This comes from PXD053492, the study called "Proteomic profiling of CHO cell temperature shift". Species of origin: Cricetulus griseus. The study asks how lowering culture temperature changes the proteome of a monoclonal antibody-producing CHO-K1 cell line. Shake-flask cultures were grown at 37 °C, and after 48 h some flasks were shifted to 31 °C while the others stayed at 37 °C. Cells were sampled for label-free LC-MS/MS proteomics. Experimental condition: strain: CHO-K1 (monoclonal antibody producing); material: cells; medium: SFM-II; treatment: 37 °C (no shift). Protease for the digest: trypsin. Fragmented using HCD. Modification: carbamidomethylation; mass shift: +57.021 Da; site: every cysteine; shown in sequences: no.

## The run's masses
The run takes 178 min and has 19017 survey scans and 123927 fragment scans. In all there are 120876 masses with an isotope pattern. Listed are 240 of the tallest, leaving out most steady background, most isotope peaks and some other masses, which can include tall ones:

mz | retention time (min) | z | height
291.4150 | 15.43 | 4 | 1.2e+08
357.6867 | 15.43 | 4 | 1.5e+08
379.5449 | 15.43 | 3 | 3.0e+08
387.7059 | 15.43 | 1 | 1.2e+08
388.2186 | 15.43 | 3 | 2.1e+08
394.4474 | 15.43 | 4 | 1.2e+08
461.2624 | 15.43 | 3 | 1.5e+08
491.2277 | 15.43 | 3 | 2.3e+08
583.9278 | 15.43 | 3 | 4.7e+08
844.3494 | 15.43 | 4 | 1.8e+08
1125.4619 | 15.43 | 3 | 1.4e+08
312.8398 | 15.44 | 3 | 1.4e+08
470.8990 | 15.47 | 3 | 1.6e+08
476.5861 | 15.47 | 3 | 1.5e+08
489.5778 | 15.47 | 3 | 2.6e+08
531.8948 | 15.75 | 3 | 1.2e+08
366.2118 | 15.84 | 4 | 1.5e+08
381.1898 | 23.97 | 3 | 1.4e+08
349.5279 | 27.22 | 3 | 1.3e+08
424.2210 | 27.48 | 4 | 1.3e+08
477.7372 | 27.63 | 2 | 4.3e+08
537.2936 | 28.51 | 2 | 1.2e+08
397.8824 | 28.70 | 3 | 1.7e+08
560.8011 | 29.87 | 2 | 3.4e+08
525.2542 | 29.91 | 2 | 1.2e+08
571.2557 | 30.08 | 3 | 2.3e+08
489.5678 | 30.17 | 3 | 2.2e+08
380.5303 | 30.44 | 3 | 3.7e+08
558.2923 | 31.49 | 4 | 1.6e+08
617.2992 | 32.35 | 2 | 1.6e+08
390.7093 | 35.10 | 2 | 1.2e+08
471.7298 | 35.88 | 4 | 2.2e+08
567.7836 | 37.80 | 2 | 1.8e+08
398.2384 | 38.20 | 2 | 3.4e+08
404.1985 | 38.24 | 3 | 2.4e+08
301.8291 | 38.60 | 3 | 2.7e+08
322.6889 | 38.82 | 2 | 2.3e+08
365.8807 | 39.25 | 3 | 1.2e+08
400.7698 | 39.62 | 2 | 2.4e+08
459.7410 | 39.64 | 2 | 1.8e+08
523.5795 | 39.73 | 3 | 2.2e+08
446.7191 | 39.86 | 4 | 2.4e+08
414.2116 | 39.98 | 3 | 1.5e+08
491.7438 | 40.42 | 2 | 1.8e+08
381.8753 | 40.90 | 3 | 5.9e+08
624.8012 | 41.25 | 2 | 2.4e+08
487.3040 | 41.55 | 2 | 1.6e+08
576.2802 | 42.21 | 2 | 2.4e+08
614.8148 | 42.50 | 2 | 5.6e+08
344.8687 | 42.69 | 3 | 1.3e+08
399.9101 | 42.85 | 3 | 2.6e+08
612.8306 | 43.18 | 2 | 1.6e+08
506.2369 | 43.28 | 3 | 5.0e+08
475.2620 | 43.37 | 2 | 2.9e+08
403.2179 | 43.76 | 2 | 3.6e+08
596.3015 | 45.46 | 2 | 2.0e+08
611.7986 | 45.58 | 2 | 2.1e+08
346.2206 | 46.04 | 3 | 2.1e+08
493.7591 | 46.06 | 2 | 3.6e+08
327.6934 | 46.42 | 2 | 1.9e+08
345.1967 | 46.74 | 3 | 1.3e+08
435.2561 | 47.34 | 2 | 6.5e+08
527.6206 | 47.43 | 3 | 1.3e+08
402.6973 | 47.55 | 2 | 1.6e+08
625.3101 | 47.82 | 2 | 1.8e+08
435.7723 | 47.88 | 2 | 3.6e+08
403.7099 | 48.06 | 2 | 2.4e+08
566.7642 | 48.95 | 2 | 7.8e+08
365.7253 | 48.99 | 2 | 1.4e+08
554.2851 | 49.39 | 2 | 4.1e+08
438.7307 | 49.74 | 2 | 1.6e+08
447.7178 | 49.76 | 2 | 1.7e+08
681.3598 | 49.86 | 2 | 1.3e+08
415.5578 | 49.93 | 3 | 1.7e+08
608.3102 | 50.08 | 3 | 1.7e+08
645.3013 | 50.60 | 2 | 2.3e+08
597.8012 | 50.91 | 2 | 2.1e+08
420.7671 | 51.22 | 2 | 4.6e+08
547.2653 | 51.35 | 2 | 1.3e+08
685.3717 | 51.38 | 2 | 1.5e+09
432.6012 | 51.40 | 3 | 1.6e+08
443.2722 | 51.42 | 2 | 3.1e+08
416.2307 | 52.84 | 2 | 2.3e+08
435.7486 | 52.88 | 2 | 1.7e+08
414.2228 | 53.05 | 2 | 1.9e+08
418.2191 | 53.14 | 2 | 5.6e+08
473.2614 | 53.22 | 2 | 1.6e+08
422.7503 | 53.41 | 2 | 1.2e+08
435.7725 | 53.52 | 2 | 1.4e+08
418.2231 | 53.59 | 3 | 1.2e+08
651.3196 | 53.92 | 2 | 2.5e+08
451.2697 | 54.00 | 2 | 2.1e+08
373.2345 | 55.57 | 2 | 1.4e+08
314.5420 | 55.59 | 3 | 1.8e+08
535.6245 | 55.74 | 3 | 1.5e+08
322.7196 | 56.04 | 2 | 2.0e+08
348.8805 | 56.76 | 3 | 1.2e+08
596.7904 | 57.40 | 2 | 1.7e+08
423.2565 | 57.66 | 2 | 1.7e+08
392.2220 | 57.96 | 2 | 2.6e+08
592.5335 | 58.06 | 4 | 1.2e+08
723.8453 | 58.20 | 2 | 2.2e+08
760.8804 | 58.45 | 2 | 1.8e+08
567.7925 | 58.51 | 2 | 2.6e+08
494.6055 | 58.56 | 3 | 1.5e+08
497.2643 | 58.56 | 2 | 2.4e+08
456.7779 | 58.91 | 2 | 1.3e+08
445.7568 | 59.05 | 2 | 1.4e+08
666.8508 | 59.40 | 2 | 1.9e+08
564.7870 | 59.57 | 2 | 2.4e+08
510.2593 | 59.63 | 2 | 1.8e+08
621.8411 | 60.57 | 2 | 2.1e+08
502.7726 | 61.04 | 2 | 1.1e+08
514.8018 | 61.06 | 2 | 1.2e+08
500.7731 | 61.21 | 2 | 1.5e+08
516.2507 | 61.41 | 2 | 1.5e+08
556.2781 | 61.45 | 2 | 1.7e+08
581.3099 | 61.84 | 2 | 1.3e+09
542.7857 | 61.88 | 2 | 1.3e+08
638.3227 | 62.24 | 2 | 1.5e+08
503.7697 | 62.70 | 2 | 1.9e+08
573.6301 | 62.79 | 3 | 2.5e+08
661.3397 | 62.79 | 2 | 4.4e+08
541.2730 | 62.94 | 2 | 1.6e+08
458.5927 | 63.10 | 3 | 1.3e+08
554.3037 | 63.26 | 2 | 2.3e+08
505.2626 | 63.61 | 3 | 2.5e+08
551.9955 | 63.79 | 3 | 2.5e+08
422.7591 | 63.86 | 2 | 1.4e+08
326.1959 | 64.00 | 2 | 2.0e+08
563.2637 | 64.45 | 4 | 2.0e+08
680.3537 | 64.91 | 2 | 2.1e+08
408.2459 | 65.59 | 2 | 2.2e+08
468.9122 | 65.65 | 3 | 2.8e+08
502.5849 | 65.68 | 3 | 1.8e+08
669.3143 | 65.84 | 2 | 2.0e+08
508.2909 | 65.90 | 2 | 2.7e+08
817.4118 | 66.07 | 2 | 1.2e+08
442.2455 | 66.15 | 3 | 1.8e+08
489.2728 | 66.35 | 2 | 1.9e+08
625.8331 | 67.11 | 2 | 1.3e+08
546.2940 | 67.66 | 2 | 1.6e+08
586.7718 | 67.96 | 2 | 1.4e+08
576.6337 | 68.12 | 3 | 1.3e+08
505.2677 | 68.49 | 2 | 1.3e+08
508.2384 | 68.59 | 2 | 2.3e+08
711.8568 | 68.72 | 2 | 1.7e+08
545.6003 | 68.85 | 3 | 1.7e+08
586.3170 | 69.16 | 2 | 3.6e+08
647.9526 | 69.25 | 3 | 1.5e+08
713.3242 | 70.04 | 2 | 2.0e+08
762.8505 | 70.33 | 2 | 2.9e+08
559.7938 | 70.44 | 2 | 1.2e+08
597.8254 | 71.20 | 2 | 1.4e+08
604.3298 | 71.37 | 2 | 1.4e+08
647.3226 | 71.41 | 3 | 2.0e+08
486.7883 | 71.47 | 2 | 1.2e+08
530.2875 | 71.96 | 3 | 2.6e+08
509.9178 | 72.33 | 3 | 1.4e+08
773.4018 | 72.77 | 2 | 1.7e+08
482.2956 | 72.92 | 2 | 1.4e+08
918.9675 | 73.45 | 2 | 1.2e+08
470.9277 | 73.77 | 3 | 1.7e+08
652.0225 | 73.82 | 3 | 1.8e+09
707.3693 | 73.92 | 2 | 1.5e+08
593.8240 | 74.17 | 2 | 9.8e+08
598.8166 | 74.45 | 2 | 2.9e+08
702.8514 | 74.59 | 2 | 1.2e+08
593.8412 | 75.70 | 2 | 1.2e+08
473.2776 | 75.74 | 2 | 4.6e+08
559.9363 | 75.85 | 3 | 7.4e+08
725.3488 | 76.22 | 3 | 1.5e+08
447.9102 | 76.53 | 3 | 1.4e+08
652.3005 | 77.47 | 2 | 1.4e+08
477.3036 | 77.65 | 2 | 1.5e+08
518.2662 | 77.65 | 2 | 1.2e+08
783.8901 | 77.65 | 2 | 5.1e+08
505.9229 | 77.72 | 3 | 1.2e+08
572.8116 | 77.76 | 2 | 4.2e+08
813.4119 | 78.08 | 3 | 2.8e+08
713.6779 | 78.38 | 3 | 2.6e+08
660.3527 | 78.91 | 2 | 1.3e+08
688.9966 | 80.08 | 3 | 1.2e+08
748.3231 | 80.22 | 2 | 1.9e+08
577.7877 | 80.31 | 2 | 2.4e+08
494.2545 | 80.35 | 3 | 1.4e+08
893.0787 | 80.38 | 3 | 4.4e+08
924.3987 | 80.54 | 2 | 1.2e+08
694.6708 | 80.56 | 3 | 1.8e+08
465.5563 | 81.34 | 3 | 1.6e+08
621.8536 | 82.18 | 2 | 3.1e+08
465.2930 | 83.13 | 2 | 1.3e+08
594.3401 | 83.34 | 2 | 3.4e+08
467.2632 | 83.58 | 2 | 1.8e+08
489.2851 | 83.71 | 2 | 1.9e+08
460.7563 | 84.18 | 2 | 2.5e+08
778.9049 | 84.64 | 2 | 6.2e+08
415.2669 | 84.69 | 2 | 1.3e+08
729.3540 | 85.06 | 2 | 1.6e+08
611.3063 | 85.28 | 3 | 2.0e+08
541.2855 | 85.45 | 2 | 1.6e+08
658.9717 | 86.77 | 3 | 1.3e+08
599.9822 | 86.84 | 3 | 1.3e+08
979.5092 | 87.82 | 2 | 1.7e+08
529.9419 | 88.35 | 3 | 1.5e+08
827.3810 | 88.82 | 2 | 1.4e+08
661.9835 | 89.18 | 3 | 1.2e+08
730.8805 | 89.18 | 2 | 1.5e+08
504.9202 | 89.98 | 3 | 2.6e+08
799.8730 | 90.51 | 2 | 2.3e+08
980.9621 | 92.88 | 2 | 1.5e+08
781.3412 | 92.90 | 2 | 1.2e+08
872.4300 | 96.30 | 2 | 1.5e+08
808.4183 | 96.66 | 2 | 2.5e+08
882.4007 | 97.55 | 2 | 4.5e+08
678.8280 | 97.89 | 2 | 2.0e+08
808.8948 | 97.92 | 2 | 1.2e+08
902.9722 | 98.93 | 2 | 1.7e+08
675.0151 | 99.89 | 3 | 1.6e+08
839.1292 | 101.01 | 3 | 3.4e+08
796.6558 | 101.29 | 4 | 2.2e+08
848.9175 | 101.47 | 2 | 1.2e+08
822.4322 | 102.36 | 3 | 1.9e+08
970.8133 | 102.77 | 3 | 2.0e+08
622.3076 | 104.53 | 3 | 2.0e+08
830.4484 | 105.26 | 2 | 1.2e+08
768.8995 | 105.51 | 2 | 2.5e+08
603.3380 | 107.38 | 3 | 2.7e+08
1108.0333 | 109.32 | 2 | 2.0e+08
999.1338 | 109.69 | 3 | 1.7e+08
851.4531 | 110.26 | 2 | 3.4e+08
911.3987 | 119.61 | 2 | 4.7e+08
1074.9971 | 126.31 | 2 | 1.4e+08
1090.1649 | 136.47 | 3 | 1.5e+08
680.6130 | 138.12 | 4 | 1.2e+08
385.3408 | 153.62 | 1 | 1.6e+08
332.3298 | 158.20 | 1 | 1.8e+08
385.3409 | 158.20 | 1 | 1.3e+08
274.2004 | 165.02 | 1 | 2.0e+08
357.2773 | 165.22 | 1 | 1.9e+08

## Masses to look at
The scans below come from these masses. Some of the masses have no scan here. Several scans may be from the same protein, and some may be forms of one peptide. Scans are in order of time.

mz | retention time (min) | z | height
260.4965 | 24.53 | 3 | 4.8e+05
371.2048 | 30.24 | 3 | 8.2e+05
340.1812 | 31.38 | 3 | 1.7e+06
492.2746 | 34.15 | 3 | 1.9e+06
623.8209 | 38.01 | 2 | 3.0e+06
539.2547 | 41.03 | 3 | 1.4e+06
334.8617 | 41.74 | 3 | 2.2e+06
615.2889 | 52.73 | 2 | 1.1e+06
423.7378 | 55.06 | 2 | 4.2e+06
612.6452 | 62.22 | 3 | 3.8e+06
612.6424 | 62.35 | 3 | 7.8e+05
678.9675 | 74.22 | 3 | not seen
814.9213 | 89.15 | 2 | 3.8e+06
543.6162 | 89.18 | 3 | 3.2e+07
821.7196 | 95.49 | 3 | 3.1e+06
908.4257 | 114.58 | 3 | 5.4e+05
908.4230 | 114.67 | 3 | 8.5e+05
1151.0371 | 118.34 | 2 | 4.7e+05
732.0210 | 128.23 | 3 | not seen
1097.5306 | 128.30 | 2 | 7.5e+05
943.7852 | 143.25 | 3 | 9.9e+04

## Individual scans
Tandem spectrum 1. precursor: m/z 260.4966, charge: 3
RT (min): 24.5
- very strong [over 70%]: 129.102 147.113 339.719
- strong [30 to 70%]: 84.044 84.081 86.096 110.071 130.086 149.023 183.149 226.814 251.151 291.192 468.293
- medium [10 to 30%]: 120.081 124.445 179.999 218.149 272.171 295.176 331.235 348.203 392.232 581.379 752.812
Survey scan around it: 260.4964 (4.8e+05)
Top candidate: TPLHLAK
Estimated confidence: 99%
Next best: -
Marked peaks: imm(K-NH3) at 84.081 | imm(L/I) at 86.096 | imm(H) at 110.071 | y(1)-H2O at 129.102 | y(1)-NH3 at 130.086 | y(1) at 147.113 | y(2) at 218.149 | y(6)(3+) at 226.814 | LH internal at 251.151 | y(5)(2+) at 291.192 | y(3) at 331.235 | y(6)(2+) at 339.719 | PLH internal at 348.203 | y(4) at 468.293 | y(5) at 581.379

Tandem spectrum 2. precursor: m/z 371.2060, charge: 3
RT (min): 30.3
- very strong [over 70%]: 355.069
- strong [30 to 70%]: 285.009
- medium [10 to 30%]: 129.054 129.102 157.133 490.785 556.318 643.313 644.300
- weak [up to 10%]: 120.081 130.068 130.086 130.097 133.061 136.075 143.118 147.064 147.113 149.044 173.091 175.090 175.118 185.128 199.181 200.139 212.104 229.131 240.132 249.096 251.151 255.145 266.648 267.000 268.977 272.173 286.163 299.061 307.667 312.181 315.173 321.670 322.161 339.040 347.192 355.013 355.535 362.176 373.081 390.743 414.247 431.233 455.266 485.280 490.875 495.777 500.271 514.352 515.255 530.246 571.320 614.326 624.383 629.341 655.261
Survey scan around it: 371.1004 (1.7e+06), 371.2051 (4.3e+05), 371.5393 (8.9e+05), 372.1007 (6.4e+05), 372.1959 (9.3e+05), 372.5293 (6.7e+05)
Top candidate: MAERPIAAPR
Estimated confidence: 90%
Next best: -
Marked peaks: a(2) at 175.090 | y(1) at 175.118 | y(2)-NH3 at 255.145 | y(2) at 272.173 | y(7)(2+) at 390.743 | y(4) at 414.247 | y(8)(2+) at 455.266 | y(9)(2+) at 490.785 | y(6) at 624.383

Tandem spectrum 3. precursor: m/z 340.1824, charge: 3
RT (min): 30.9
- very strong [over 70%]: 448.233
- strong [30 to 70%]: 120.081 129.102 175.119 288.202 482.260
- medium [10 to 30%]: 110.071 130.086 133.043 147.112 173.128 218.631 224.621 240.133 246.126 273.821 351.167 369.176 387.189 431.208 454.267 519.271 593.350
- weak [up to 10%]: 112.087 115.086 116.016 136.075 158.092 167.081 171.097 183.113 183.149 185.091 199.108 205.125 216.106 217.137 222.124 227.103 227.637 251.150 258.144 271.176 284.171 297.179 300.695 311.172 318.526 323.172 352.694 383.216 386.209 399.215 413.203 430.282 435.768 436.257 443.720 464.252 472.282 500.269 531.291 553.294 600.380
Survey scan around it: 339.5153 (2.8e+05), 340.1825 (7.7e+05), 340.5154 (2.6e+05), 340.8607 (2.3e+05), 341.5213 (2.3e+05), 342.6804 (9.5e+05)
Top candidate: EKELACLR
Estimated confidence: 99%
Next best: -
Marked peaks: imm(R-NH3) at 112.087 | imm(C(cam)) at 133.043 | y(1)-NH3 at 158.092 | y(1) at 175.119 | b(3)-H2O(2+) at 185.091 | y(3)-NH3(2+) at 216.106 | y(3)(2+) at 224.621 | b(2)-H2O at 240.133 | b(2) at 258.144 | y(2)-NH3 at 271.176 | y(2) at 288.202 | b(3)-H2O at 369.176 | b(3) at 387.189 | y(3)-NH3 at 431.208 | y(3) at 448.233 | b(4)-H2O at 482.260 | b(4) at 500.269 | y(4) at 519.271 | b(5)-H2O at 553.294

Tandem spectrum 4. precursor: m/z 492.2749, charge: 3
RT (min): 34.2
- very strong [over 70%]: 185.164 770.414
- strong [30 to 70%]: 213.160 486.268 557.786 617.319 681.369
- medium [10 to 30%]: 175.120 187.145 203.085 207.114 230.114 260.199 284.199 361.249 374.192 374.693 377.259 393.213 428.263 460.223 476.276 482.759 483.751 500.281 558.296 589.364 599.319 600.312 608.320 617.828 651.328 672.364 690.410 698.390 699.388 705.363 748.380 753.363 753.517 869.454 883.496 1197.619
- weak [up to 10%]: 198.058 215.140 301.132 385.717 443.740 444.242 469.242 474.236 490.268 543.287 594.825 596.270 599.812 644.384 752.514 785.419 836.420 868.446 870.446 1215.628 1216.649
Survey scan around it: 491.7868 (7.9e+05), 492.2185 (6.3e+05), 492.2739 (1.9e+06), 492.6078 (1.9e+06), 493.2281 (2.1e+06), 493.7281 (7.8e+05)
Top candidate: LKREEETLDTIK
Estimated confidence: 99%
Next best: -
Marked peaks: y(2) at 260.199 | y(3) at 361.249 | b(6)(2+) at 393.213 | b(7)(2+) at 443.740 | y(4) at 476.276 | prec-H2O(3+) at 486.268 | b(8)(2+) at 500.281 | b(9)(2+) at 557.786 | y(5) at 589.364 | b(10)-H2O(2+) at 599.319 | b(10)-NH3(2+) at 599.812 | b(10)(2+) at 608.320 | y(10)(2+) at 617.319 | y(11)-H2O(2+) at 672.364 | y(11)(2+) at 681.369 | y(6) at 690.410 | b(6) at 785.419 | b(7)-H2O at 868.446 | b(7)-NH3 at 869.454 | b(10)-H2O at 1197.619 | b(10) at 1215.628

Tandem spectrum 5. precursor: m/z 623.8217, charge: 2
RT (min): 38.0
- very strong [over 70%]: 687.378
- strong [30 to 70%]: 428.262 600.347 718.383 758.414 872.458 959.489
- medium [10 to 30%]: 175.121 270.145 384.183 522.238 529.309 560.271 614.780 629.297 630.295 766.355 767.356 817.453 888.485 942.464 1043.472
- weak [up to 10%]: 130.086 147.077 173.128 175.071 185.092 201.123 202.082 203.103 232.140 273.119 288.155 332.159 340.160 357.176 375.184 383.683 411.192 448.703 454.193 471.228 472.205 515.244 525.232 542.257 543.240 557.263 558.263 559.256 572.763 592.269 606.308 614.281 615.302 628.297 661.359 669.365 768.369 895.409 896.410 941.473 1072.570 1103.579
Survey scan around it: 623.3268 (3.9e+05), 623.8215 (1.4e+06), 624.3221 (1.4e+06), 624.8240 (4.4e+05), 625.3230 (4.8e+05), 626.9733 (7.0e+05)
Top candidate: SSLSNASATPVGR
Estimated confidence: 99%
Next best: -
Marked peaks: a(2) at 147.077 | SL-CO internal at 173.128 | b(2) at 175.071 | y(1) at 175.121 | SL internal at 201.123 | SN internal at 202.082 | y(2) at 232.140 | b(3)-H2O at 270.145 | SNA internal at 273.119 | b(3) at 288.155 | b(4)-H2O at 357.176 | b(4) at 375.184 | y(4) at 428.262 | b(5)-NH3 at 472.205 | y(5) at 529.309 | b(6)-H2O at 542.257 | b(6)-NH3 at 543.240 | b(6) at 560.271 | y(6) at 600.347 | y(7)-H2O at 669.365 | y(7) at 687.378 | y(8) at 758.414 | y(9) at 872.458 | y(10)-H2O at 941.473 | y(10)-NH3 at 942.464 | y(10) at 959.489 | y(11) at 1072.570

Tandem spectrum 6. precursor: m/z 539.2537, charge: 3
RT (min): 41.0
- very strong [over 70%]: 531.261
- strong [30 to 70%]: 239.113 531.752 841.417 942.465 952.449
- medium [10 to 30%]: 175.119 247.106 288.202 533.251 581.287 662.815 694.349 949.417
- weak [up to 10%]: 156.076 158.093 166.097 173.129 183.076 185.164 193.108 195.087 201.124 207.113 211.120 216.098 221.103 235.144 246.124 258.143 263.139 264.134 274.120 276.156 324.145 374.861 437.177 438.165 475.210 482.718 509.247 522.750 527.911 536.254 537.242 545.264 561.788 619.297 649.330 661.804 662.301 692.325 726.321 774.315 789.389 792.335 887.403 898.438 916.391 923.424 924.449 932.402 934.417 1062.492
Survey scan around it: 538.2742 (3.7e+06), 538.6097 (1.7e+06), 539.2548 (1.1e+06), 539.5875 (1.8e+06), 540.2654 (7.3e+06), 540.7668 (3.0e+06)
Top candidate: QYYVLCNNREEK
Estimated confidence: 99%
Next best: -
Marked peaks: y(2)-H2O at 258.143 | a(2) at 264.134 | b(2)-H2O at 274.120 | y(2) at 276.156 | b(3)-H2O at 437.177 | b(3)-NH3 at 438.165 | y(7)(2+) at 475.210 | y(8)-H2O(2+) at 522.750 | y(8)(2+) at 531.752 | prec-H2O(3+) at 533.251 | b(4)-H2O at 536.254 | b(4)-NH3 at 537.242 | y(9)(2+) at 581.287 | b(5)-H2O at 649.330 | b(10)-H2O(2+) at 661.804 | b(10)-NH3(2+) at 662.301 | y(10)(2+) at 662.815 | b(11)-H2O(2+) at 726.321 | y(6) at 789.389 | b(7)-H2O at 923.424 | y(7)-NH3 at 932.402 | y(7) at 949.417 | y(8) at 1062.492

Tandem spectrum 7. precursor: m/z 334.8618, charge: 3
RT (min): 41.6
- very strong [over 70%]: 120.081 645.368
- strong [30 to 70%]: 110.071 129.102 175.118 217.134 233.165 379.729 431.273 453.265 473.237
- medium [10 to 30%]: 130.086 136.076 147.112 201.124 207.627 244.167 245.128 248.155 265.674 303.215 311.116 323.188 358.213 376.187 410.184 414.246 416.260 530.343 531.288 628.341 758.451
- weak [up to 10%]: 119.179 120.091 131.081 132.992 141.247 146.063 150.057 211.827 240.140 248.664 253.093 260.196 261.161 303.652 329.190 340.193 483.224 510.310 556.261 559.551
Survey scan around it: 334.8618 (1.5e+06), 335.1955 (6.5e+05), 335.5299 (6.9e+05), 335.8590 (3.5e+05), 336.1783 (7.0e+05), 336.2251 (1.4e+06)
Top candidate: PFLDVQKR
Estimated confidence: 99%
Next best: -
Marked peaks: imm(F) at 120.081 | y(1) at 175.118 | y(3)-NH3(2+) at 207.627 | a(2) at 217.134 | FL-CO internal at 233.165 | b(2) at 245.128 | FL internal at 261.161 | y(4)(2+) at 265.674 | y(2) at 303.215 | y(5)(2+) at 323.188 | prec-NH3(3+) at 329.190 | b(3) at 358.213 | FLD internal at 376.187 | y(6)(2+) at 379.729 | y(3)-NH3 at 414.246 | y(3) at 431.273 | y(7)(2+) at 453.265 | b(4) at 473.237 | y(4) at 530.343 | y(5)-NH3 at 628.341 | y(5) at 645.368 | y(6) at 758.451

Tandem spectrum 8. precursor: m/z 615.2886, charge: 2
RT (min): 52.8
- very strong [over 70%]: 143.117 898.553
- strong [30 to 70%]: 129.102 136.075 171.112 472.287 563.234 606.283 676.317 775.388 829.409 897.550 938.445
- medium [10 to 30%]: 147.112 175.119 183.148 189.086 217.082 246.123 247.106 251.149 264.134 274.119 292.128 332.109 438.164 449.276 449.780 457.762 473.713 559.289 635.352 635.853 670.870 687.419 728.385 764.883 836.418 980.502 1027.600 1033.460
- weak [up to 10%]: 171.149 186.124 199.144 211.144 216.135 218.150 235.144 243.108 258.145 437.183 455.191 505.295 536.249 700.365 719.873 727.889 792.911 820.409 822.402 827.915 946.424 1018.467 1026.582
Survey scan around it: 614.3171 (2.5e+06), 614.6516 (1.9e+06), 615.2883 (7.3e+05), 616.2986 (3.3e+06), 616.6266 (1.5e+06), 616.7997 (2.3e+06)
Top candidate: QYYVLCNNR
Estimated confidence: 99%
Next best: -
Marked peaks: imm(Y) at 136.075 | y(1) at 175.119 | a(2) at 264.134 | b(2)-H2O at 274.119 | b(2) at 292.128 | b(3)-H2O at 437.183 | b(3)-NH3 at 438.164 | b(3) at 455.191 | b(4)-H2O at 536.249 | y(4) at 563.234 | prec-H2O(2+) at 606.283 | y(5) at 676.317 | y(6) at 775.388 | y(7) at 938.445

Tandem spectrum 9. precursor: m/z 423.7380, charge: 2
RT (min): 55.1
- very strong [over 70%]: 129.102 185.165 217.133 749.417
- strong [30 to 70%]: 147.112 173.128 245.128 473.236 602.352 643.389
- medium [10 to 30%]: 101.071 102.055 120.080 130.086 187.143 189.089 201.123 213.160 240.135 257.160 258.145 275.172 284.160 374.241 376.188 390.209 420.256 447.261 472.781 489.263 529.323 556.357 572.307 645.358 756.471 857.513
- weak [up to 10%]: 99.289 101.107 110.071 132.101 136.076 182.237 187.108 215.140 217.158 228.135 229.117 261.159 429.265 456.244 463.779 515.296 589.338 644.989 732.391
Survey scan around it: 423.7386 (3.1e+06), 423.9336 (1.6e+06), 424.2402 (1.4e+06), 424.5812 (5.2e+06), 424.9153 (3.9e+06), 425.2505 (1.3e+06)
Compared with scan 7, this peptide measures about 156.10 Da lighter. Recurring here: that scan's b(2) and b(4). Shifted by that mass: that scan's y(2) to 147.112 (y(1) here), y(3) to 275.172 (y(2) here), y(4) to 374.241 (y(3) here), y(5) to 489.263 (y(4) here), y(6) to 602.352 (y(5) here).
Top candidate: PFLDVQK
Estimated confidence: 99%
Next best: -
Marked peaks: imm(Q) at 101.071 | imm(K) at 101.107 | imm(F) at 120.080 | y(1)-H2O at 129.102 | y(1)-NH3 at 130.086 | y(1) at 147.112 | LD-CO internal at 201.123 | a(2) at 217.133 | VQ internal at 228.135 | LD internal at 229.117 | b(2) at 245.128 | y(2)-H2O at 257.160 | y(2)-NH3 at 258.145 | FL internal at 261.159 | y(2) at 275.172 | y(3) at 374.241 | FLD internal at 376.188 | LDVQ internal at 456.244 | b(4) at 473.236 | y(4) at 489.263 | b(5) at 572.307 | y(5) at 602.352 | y(6)-NH3 at 732.391 | y(6) at 749.417
Further peaks fit a co-eluting peptide: LVLSTLSGRPVK/3 at m/z 423.93, with b(2) at 213.160 | y(5) at 556.357 | y(6) at 643.389 | y(7) at 756.471 | y(8) at 857.513

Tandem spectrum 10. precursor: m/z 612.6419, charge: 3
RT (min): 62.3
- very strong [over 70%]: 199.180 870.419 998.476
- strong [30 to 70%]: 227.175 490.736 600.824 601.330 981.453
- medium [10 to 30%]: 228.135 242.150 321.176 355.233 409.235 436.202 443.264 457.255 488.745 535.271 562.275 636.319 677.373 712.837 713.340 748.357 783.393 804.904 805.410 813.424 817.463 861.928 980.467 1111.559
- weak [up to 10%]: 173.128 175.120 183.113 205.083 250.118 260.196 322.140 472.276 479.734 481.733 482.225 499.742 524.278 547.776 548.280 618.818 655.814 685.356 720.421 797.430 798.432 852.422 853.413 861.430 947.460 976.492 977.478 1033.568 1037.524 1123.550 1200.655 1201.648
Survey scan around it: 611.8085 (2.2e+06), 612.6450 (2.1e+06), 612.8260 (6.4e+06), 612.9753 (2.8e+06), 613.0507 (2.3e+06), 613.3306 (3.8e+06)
Top candidate: INLANCISHQVEPANR
Estimated confidence: 90%
Next best: -
Marked peaks: y(1) at 175.120 | b(2) at 228.135 | y(4) at 457.255 | y(11)(2+) at 655.814 | y(6) at 685.356 | y(12)(2+) at 712.837 | y(12)(2+) isotope at 713.340 | y(13)(2+) at 748.357 | y(14)(2+) at 804.904 | y(14)(2+) isotope at 805.410 | y(7) at 813.424 | y(15)-NH3(2+) at 853.413 | y(15)(2+) at 861.928 | y(9) at 1037.524

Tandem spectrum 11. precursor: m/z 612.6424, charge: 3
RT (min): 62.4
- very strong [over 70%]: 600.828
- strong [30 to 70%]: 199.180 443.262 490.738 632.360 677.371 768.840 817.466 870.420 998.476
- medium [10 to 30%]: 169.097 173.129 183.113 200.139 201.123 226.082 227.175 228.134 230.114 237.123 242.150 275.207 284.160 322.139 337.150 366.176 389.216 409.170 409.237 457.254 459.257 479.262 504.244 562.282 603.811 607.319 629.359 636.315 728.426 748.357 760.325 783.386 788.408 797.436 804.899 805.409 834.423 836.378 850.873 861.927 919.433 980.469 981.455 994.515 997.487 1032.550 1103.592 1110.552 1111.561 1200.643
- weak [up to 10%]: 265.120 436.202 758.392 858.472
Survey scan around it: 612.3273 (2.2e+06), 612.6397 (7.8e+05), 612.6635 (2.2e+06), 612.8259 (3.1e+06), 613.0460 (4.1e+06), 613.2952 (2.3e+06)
The same precursor as scan 10 and at about the same time. The peaks in common include that scan's b(2), y(4), y(13)(2+), y(14)(2+) and y(15)(2+).
Top candidate: INLANCISHQVEPANR
Estimated confidence: 90%
Next best: -
Marked peaks: a(2) at 200.139 | b(2) at 228.134 | y(4) at 457.254 | y(13)(2+) at 748.357 | y(14)(2+) at 804.899 | y(15)(2+) at 861.927

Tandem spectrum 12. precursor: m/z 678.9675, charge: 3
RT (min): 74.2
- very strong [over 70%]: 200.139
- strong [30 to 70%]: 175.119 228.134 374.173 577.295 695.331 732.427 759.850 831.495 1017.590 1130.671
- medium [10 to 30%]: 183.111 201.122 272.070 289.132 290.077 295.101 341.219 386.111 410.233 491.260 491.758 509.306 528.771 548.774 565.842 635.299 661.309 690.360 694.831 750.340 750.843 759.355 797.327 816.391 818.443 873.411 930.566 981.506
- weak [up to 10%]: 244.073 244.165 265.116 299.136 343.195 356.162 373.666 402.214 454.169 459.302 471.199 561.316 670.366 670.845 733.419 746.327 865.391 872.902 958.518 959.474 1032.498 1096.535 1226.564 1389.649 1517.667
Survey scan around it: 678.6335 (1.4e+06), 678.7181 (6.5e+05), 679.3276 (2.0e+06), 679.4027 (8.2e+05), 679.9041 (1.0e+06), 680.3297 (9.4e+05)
Top candidate: ECNIEYEDYKECLLR selected as M+1
Estimated confidence: 99%
Next best: -
Marked peaks: y(1) at 175.119 | b(2)-H2O at 272.070 | b(2) at 290.077 | b(3)-H2O at 386.111 | y(7)(2+) at 491.260 | y(7)(2+) isotope at 491.758 | y(8)(2+) at 548.774 | y(4) at 561.316 | y(5) at 690.360 | y(10)(2+) at 694.831 | y(10)(2+) isotope at 695.331 | y(11)-H2O(2+) at 750.340 | y(11)-NH3(2+) at 750.843 | y(11)(2+) at 759.355 | y(11)(2+) isotope at 759.850 | y(6) at 818.443 | y(13)(2+) at 872.902 | y(13)(2+) isotope at 873.411 | y(7) at 981.506 | y(8) at 1096.535 | y(11) at 1517.667

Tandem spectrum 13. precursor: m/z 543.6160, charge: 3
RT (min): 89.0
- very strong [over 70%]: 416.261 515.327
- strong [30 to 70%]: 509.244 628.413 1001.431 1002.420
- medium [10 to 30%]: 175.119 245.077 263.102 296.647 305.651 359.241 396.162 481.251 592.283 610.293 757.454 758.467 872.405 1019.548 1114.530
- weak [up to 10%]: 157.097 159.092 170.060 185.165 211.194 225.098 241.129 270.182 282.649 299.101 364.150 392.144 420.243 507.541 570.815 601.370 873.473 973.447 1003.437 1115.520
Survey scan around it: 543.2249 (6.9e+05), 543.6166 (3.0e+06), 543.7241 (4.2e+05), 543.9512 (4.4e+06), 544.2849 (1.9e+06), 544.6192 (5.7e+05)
Top candidate: HSGNITFDEIVGIAR
Estimated confidence: 99%
Next best: -
Marked peaks: VG internal at 157.097 | y(1) at 175.119 | b(2) at 225.098 | DE internal at 245.077 | FD internal at 263.102 | IVG internal at 270.182 | b(6)-H2O(2+) at 296.647 | b(6)(2+) at 305.651 | y(3) at 359.241 | TFD internal at 364.150 | FDE internal at 392.144 | b(4) at 396.162 | y(4) at 416.261 | a(5) at 481.251 | b(5) at 509.244 | y(5) at 515.327 | b(6)-H2O at 592.283 | b(6) at 610.293 | y(6) at 628.413 | y(7) at 757.454 | b(9) at 1001.431 | y(9) at 1019.548

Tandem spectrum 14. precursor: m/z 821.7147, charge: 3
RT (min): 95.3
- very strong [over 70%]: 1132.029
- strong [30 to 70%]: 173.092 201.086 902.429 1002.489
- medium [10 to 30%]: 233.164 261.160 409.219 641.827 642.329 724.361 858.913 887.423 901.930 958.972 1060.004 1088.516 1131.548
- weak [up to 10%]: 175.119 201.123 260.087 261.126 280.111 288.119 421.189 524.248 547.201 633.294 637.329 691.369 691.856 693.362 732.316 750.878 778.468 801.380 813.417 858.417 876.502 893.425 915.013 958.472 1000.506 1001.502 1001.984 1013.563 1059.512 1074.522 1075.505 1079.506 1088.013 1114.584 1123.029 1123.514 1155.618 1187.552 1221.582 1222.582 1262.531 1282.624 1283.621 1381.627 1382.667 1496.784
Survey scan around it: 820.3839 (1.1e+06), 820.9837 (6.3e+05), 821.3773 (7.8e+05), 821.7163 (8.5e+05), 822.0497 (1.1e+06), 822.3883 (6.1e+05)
Top candidate: no reliable match

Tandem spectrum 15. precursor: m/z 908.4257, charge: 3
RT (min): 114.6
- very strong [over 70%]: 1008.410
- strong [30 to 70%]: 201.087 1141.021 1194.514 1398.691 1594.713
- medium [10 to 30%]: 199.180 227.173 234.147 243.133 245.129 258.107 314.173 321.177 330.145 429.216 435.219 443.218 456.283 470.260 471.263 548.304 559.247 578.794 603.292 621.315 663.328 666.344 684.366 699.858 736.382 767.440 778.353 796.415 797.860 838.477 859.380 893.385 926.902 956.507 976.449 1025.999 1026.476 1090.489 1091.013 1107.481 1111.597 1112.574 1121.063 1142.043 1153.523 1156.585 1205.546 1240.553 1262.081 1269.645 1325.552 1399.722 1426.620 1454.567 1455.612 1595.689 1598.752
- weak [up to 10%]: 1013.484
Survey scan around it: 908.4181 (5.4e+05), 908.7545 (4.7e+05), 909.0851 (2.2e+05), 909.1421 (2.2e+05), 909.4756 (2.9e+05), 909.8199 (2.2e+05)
Top candidate: AELETEVVREIEMSVDDDDINSSK
Estimated confidence: 99%
Next best: -
Marked peaks: b(2) at 201.087 | y(2) at 234.147 | EL internal at 243.133 | b(3) at 314.173 | y(3) at 321.177 | y(4) at 435.219 | b(4) at 443.218 | y(5) at 548.304 | b(10)(2+) at 578.794 | y(6) at 663.328 | b(12)(2+) at 699.858 | y(7) at 778.353 | y(8) at 893.385 | y(16)(2+) at 926.902 | y(17)(2+) at 976.449 | y(9) at 1008.410 | y(18)(2+) at 1025.999 | y(19)(2+) at 1090.489 | y(10) at 1107.481 | y(20)(2+) at 1141.021 | b(10) at 1156.585 | y(11) at 1194.514 | y(21)(2+) at 1205.546 | y(22)(2+) at 1262.081 | b(11) at 1269.645 | y(12) at 1325.552 | b(12) at 1398.691 | y(13) at 1454.567 | b(14)-H2O at 1598.752

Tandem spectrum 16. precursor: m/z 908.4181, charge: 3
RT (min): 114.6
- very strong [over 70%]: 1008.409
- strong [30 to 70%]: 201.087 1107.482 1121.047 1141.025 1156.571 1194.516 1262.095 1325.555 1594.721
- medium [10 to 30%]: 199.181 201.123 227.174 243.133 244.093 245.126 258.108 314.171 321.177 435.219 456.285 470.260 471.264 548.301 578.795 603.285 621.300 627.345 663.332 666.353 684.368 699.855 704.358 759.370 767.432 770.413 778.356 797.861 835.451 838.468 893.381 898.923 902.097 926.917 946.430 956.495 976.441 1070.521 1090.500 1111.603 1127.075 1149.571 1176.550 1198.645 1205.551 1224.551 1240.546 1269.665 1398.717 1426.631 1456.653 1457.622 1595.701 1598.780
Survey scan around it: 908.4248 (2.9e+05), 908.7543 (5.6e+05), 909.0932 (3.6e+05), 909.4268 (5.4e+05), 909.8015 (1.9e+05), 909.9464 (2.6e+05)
The same precursor as scan 15 and at about the same time. The peaks in common include that scan's y(11), y(12), y(16)(2+), y(17)(2+), y(19)(2+), y(20)(2+), y(21)(2+) and y(22)(2+).
Top candidate: AELETEVVREIEMSVDDDDINSSK
Estimated confidence: 99%
Next best: -
Marked peaks: b(2) at 201.087 | EL internal at 243.133 | b(3) at 314.171 | y(3) at 321.177 | y(4) at 435.219 | y(5) at 548.301 | b(10)(2+) at 578.795 | y(6) at 663.332 | b(12)(2+) at 699.855 | y(7) at 778.356 | y(8) at 893.381 | y(16)(2+) at 926.917 | y(17)(2+) at 976.441 | y(9) at 1008.409 | y(19)(2+) at 1090.500 | y(10) at 1107.482 | y(20)(2+) at 1141.025 | b(10) at 1156.571 | y(11) at 1194.516 | y(21)(2+) at 1205.551 | y(22)(2+) at 1262.095 | b(11) at 1269.665 | y(12) at 1325.555 | b(12) at 1398.717 | b(14)-H2O at 1598.780

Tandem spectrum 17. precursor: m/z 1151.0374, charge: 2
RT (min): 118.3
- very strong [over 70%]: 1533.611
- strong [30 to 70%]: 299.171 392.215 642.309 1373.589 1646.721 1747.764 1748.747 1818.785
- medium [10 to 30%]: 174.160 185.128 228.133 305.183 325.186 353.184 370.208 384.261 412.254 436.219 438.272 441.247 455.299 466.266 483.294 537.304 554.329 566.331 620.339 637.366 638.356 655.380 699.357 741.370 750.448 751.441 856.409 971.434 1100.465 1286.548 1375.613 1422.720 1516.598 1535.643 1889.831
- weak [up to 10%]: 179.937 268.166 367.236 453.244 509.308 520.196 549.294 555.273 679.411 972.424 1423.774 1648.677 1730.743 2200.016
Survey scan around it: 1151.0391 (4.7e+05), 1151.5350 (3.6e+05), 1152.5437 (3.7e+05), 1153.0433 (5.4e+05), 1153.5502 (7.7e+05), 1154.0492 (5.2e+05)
Top candidate: LANLAATICSWEDDVSYSSAK
Estimated confidence: 99%
Next best: -
Marked peaks: b(2) at 185.128 | NL internal at 228.133 | b(3) at 299.171 | y(3) at 305.183 | ANLA internal at 370.208 | a(4) at 384.261 | y(4) at 392.215 | b(4) at 412.254 | a(5) at 455.299 | b(5)-NH3 at 466.266 | b(5) at 483.294 | b(6)-NH3 at 537.304 | b(6) at 554.329 | y(5) at 555.273 | b(7)-H2O at 637.366 | b(7)-NH3 at 638.356 | y(6) at 642.309 | b(7) at 655.380 | y(7) at 741.370 | b(8)-H2O at 750.448 | b(8)-NH3 at 751.441 | y(8) at 856.409 | y(9) at 971.434 | y(10) at 1100.465 | y(11) at 1286.548 | y(12) at 1373.589 | y(13)-NH3 at 1516.598 | y(13) at 1533.611 | y(14) at 1646.721 | y(15)-NH3 at 1730.743 | y(15) at 1747.764 | y(16) at 1818.785 | y(17) at 1889.831

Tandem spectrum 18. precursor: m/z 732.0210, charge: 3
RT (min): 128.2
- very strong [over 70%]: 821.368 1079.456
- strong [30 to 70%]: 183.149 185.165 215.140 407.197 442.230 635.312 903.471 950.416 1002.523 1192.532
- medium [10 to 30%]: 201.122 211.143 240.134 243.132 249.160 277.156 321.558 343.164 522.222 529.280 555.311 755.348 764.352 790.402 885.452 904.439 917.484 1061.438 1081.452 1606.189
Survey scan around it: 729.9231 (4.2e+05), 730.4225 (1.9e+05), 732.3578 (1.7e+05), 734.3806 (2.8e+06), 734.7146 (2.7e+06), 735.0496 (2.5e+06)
Top candidate: VINDIFSNVLEEGELDMEK
Estimated confidence: 99%
Next best: -
Marked peaks: a(2) at 185.165 | LE-CO internal at 215.140 | LE internal at 243.132 | IND internal at 343.164 | y(3) at 407.197 | b(4) at 442.230 | y(4) at 522.222 | b(5) at 555.311 | y(5) at 635.312 | y(6) at 764.352 | y(7) at 821.368 | b(8)-H2O at 885.452 | b(8) at 903.471 | y(8) at 950.416 | b(9) at 1002.523 | y(9)-H2O at 1061.438 | y(9) at 1079.456 | y(10) at 1192.532

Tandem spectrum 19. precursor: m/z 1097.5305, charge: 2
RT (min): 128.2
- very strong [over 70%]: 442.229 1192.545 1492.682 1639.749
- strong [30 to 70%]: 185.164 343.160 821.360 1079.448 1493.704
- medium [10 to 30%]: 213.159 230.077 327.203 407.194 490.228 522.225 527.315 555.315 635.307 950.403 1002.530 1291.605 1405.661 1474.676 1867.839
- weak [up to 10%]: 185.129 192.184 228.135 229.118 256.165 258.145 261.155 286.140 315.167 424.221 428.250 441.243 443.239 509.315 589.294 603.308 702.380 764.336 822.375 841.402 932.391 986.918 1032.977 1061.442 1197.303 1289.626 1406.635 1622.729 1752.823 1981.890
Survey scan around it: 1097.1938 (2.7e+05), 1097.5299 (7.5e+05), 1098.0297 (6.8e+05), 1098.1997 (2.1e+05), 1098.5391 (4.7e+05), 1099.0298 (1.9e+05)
The same neutral mass as scan 18, at another charge and at about the same time. The peaks in common include that scan's y(3), y(4), y(5), y(6), y(7), y(8), y(9) and y(10).
Top candidate: VINDIFSNVLEEGELDMEK
Estimated confidence: 99%
Next best: -
Marked peaks: a(2) at 185.164 | b(2) at 213.159 | IN internal at 228.135 | DI internal at 229.118 | ND internal at 230.077 | y(2)-H2O at 258.145 | b(3) at 327.203 | IND internal at 343.160 | y(3) at 407.194 | b(4)-H2O at 424.221 | b(4) at 442.229 | NDIF internal at 490.228 | y(4) at 522.225 | a(5) at 527.315 | b(5) at 555.315 | y(5) at 635.307 | b(6) at 702.380 | y(6) at 764.336 | y(7) at 821.360 | y(8)-H2O at 932.391 | y(8) at 950.403 | b(9) at 1002.530 | y(9)-H2O at 1061.442 | y(9) at 1079.448 | y(10) at 1192.545 | y(11) at 1291.605 | y(12) at 1405.661 | y(13)-H2O at 1474.676 | y(13) at 1492.682 | y(14)-NH3 at 1622.729 | y(14) at 1639.749 | y(15) at 1752.823 | y(16) at 1867.839 | y(17) at 1981.890

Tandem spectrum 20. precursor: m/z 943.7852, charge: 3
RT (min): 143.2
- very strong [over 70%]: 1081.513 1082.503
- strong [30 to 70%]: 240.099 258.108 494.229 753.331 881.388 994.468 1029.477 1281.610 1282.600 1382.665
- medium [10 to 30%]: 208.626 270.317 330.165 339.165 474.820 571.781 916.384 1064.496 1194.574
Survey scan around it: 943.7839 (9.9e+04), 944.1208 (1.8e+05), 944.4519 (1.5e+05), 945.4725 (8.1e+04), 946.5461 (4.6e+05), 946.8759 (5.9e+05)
Top candidate: EQVDEVTDLLASFTSLSLQMQSMEK
Estimated confidence: 90%
Next best: -
Marked peaks: b(2)-H2O at 240.099 | b(2) at 258.108 | EVT internal at 330.165 | b(3)-H2O at 339.165 | y(4) at 494.229 | y(6) at 753.331 | y(7) at 881.388 | b(8) at 916.384 | y(8) at 994.468 | b(9) at 1029.477 | y(9)-NH3 at 1064.496 | y(9) at 1081.513 | y(10) at 1194.574 | y(11) at 1281.610 | b(12)-H2O at 1282.600 | y(12) at 1382.665

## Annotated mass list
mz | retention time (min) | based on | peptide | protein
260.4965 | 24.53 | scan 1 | TPLHLAK | Ankyrin repeat domain-containing protein 54 (G3I504)
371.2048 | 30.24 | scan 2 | MAERPIAAPR | Anillin (G3I0R8)
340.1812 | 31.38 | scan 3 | EKELACLR | Anillin (G3I0R8)
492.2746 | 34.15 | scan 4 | LKREEETLDTIK | RNA helicase (G3IG25)
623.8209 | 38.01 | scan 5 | SSLSNASATPVGR | Anillin (G3I0R8)
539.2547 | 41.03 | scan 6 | QYYVLCNNREEK | RNA helicase (G3IG25)
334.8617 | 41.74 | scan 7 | PFLDVQKR | Ndufs5
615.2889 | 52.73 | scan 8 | QYYVLCNNR | RNA helicase (G3IG25)
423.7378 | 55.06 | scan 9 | PFLDVQK | Ndufs5
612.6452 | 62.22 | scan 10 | INLANCISHQVEPANR | Anillin (G3I0R8)
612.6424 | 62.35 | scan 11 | INLANCISHQVEPANR | Anillin (G3I0R8)
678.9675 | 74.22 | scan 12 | ECNIEYEDYKECLLR selected as M+1 | Ndufs5
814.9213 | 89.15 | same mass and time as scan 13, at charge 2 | HSGNITFDEIVGIAR | Rpl12
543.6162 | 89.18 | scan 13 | HSGNITFDEIVGIAR | Rpl12
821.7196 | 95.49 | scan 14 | unknown | -
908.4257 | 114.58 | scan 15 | AELETEVVREIEMSVDDDDINSSK | Anillin (G3I0R8)
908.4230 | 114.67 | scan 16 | AELETEVVREIEMSVDDDDINSSK | Anillin (G3I0R8)
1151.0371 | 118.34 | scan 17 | LANLAATICSWEDDVSYSSAK | Anillin (G3I0R8)
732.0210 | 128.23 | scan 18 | VINDIFSNVLEEGELDMEK | Anillin (G3I0R8)
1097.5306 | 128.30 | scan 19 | VINDIFSNVLEEGELDMEK | Anillin (G3I0R8)
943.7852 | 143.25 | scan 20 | EQVDEVTDLLASFTSLSLQMQSMEK | Ankyrin repeat domain-containing protein 54 (G3I504)

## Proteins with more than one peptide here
- Scans 1 and 20: 2 peptides of Ankyrin repeat domain-containing protein 54 (I79_018546, G3I504). These scans cover residues 191-197 and 255-279 of its 280 residues.
- Scans 2, 3, 5, 10, 11, 15, 16, 17, 18 and 19: 7 peptides of Anillin (I79_016957, G3I0R8). These scans cover residues 23-32, 185-197, 201-221, 431-438, 539-581 and 1029-1044 of its 1121 residues.
- Scans 4, 6 and 8: 3 peptides of RNA helicase (LOC100766941, G3IG25). These scans cover residues 296-319 of its 478 residues.
- Scans 7, 9 and 12: 3 peptides of NADH dehydrogenase [ubiquinone] iron-sulfur protein 5 (Ndufs5, A0A3L7I7X9). These scans cover residues 2-9 and 55-69 of its 106 residues.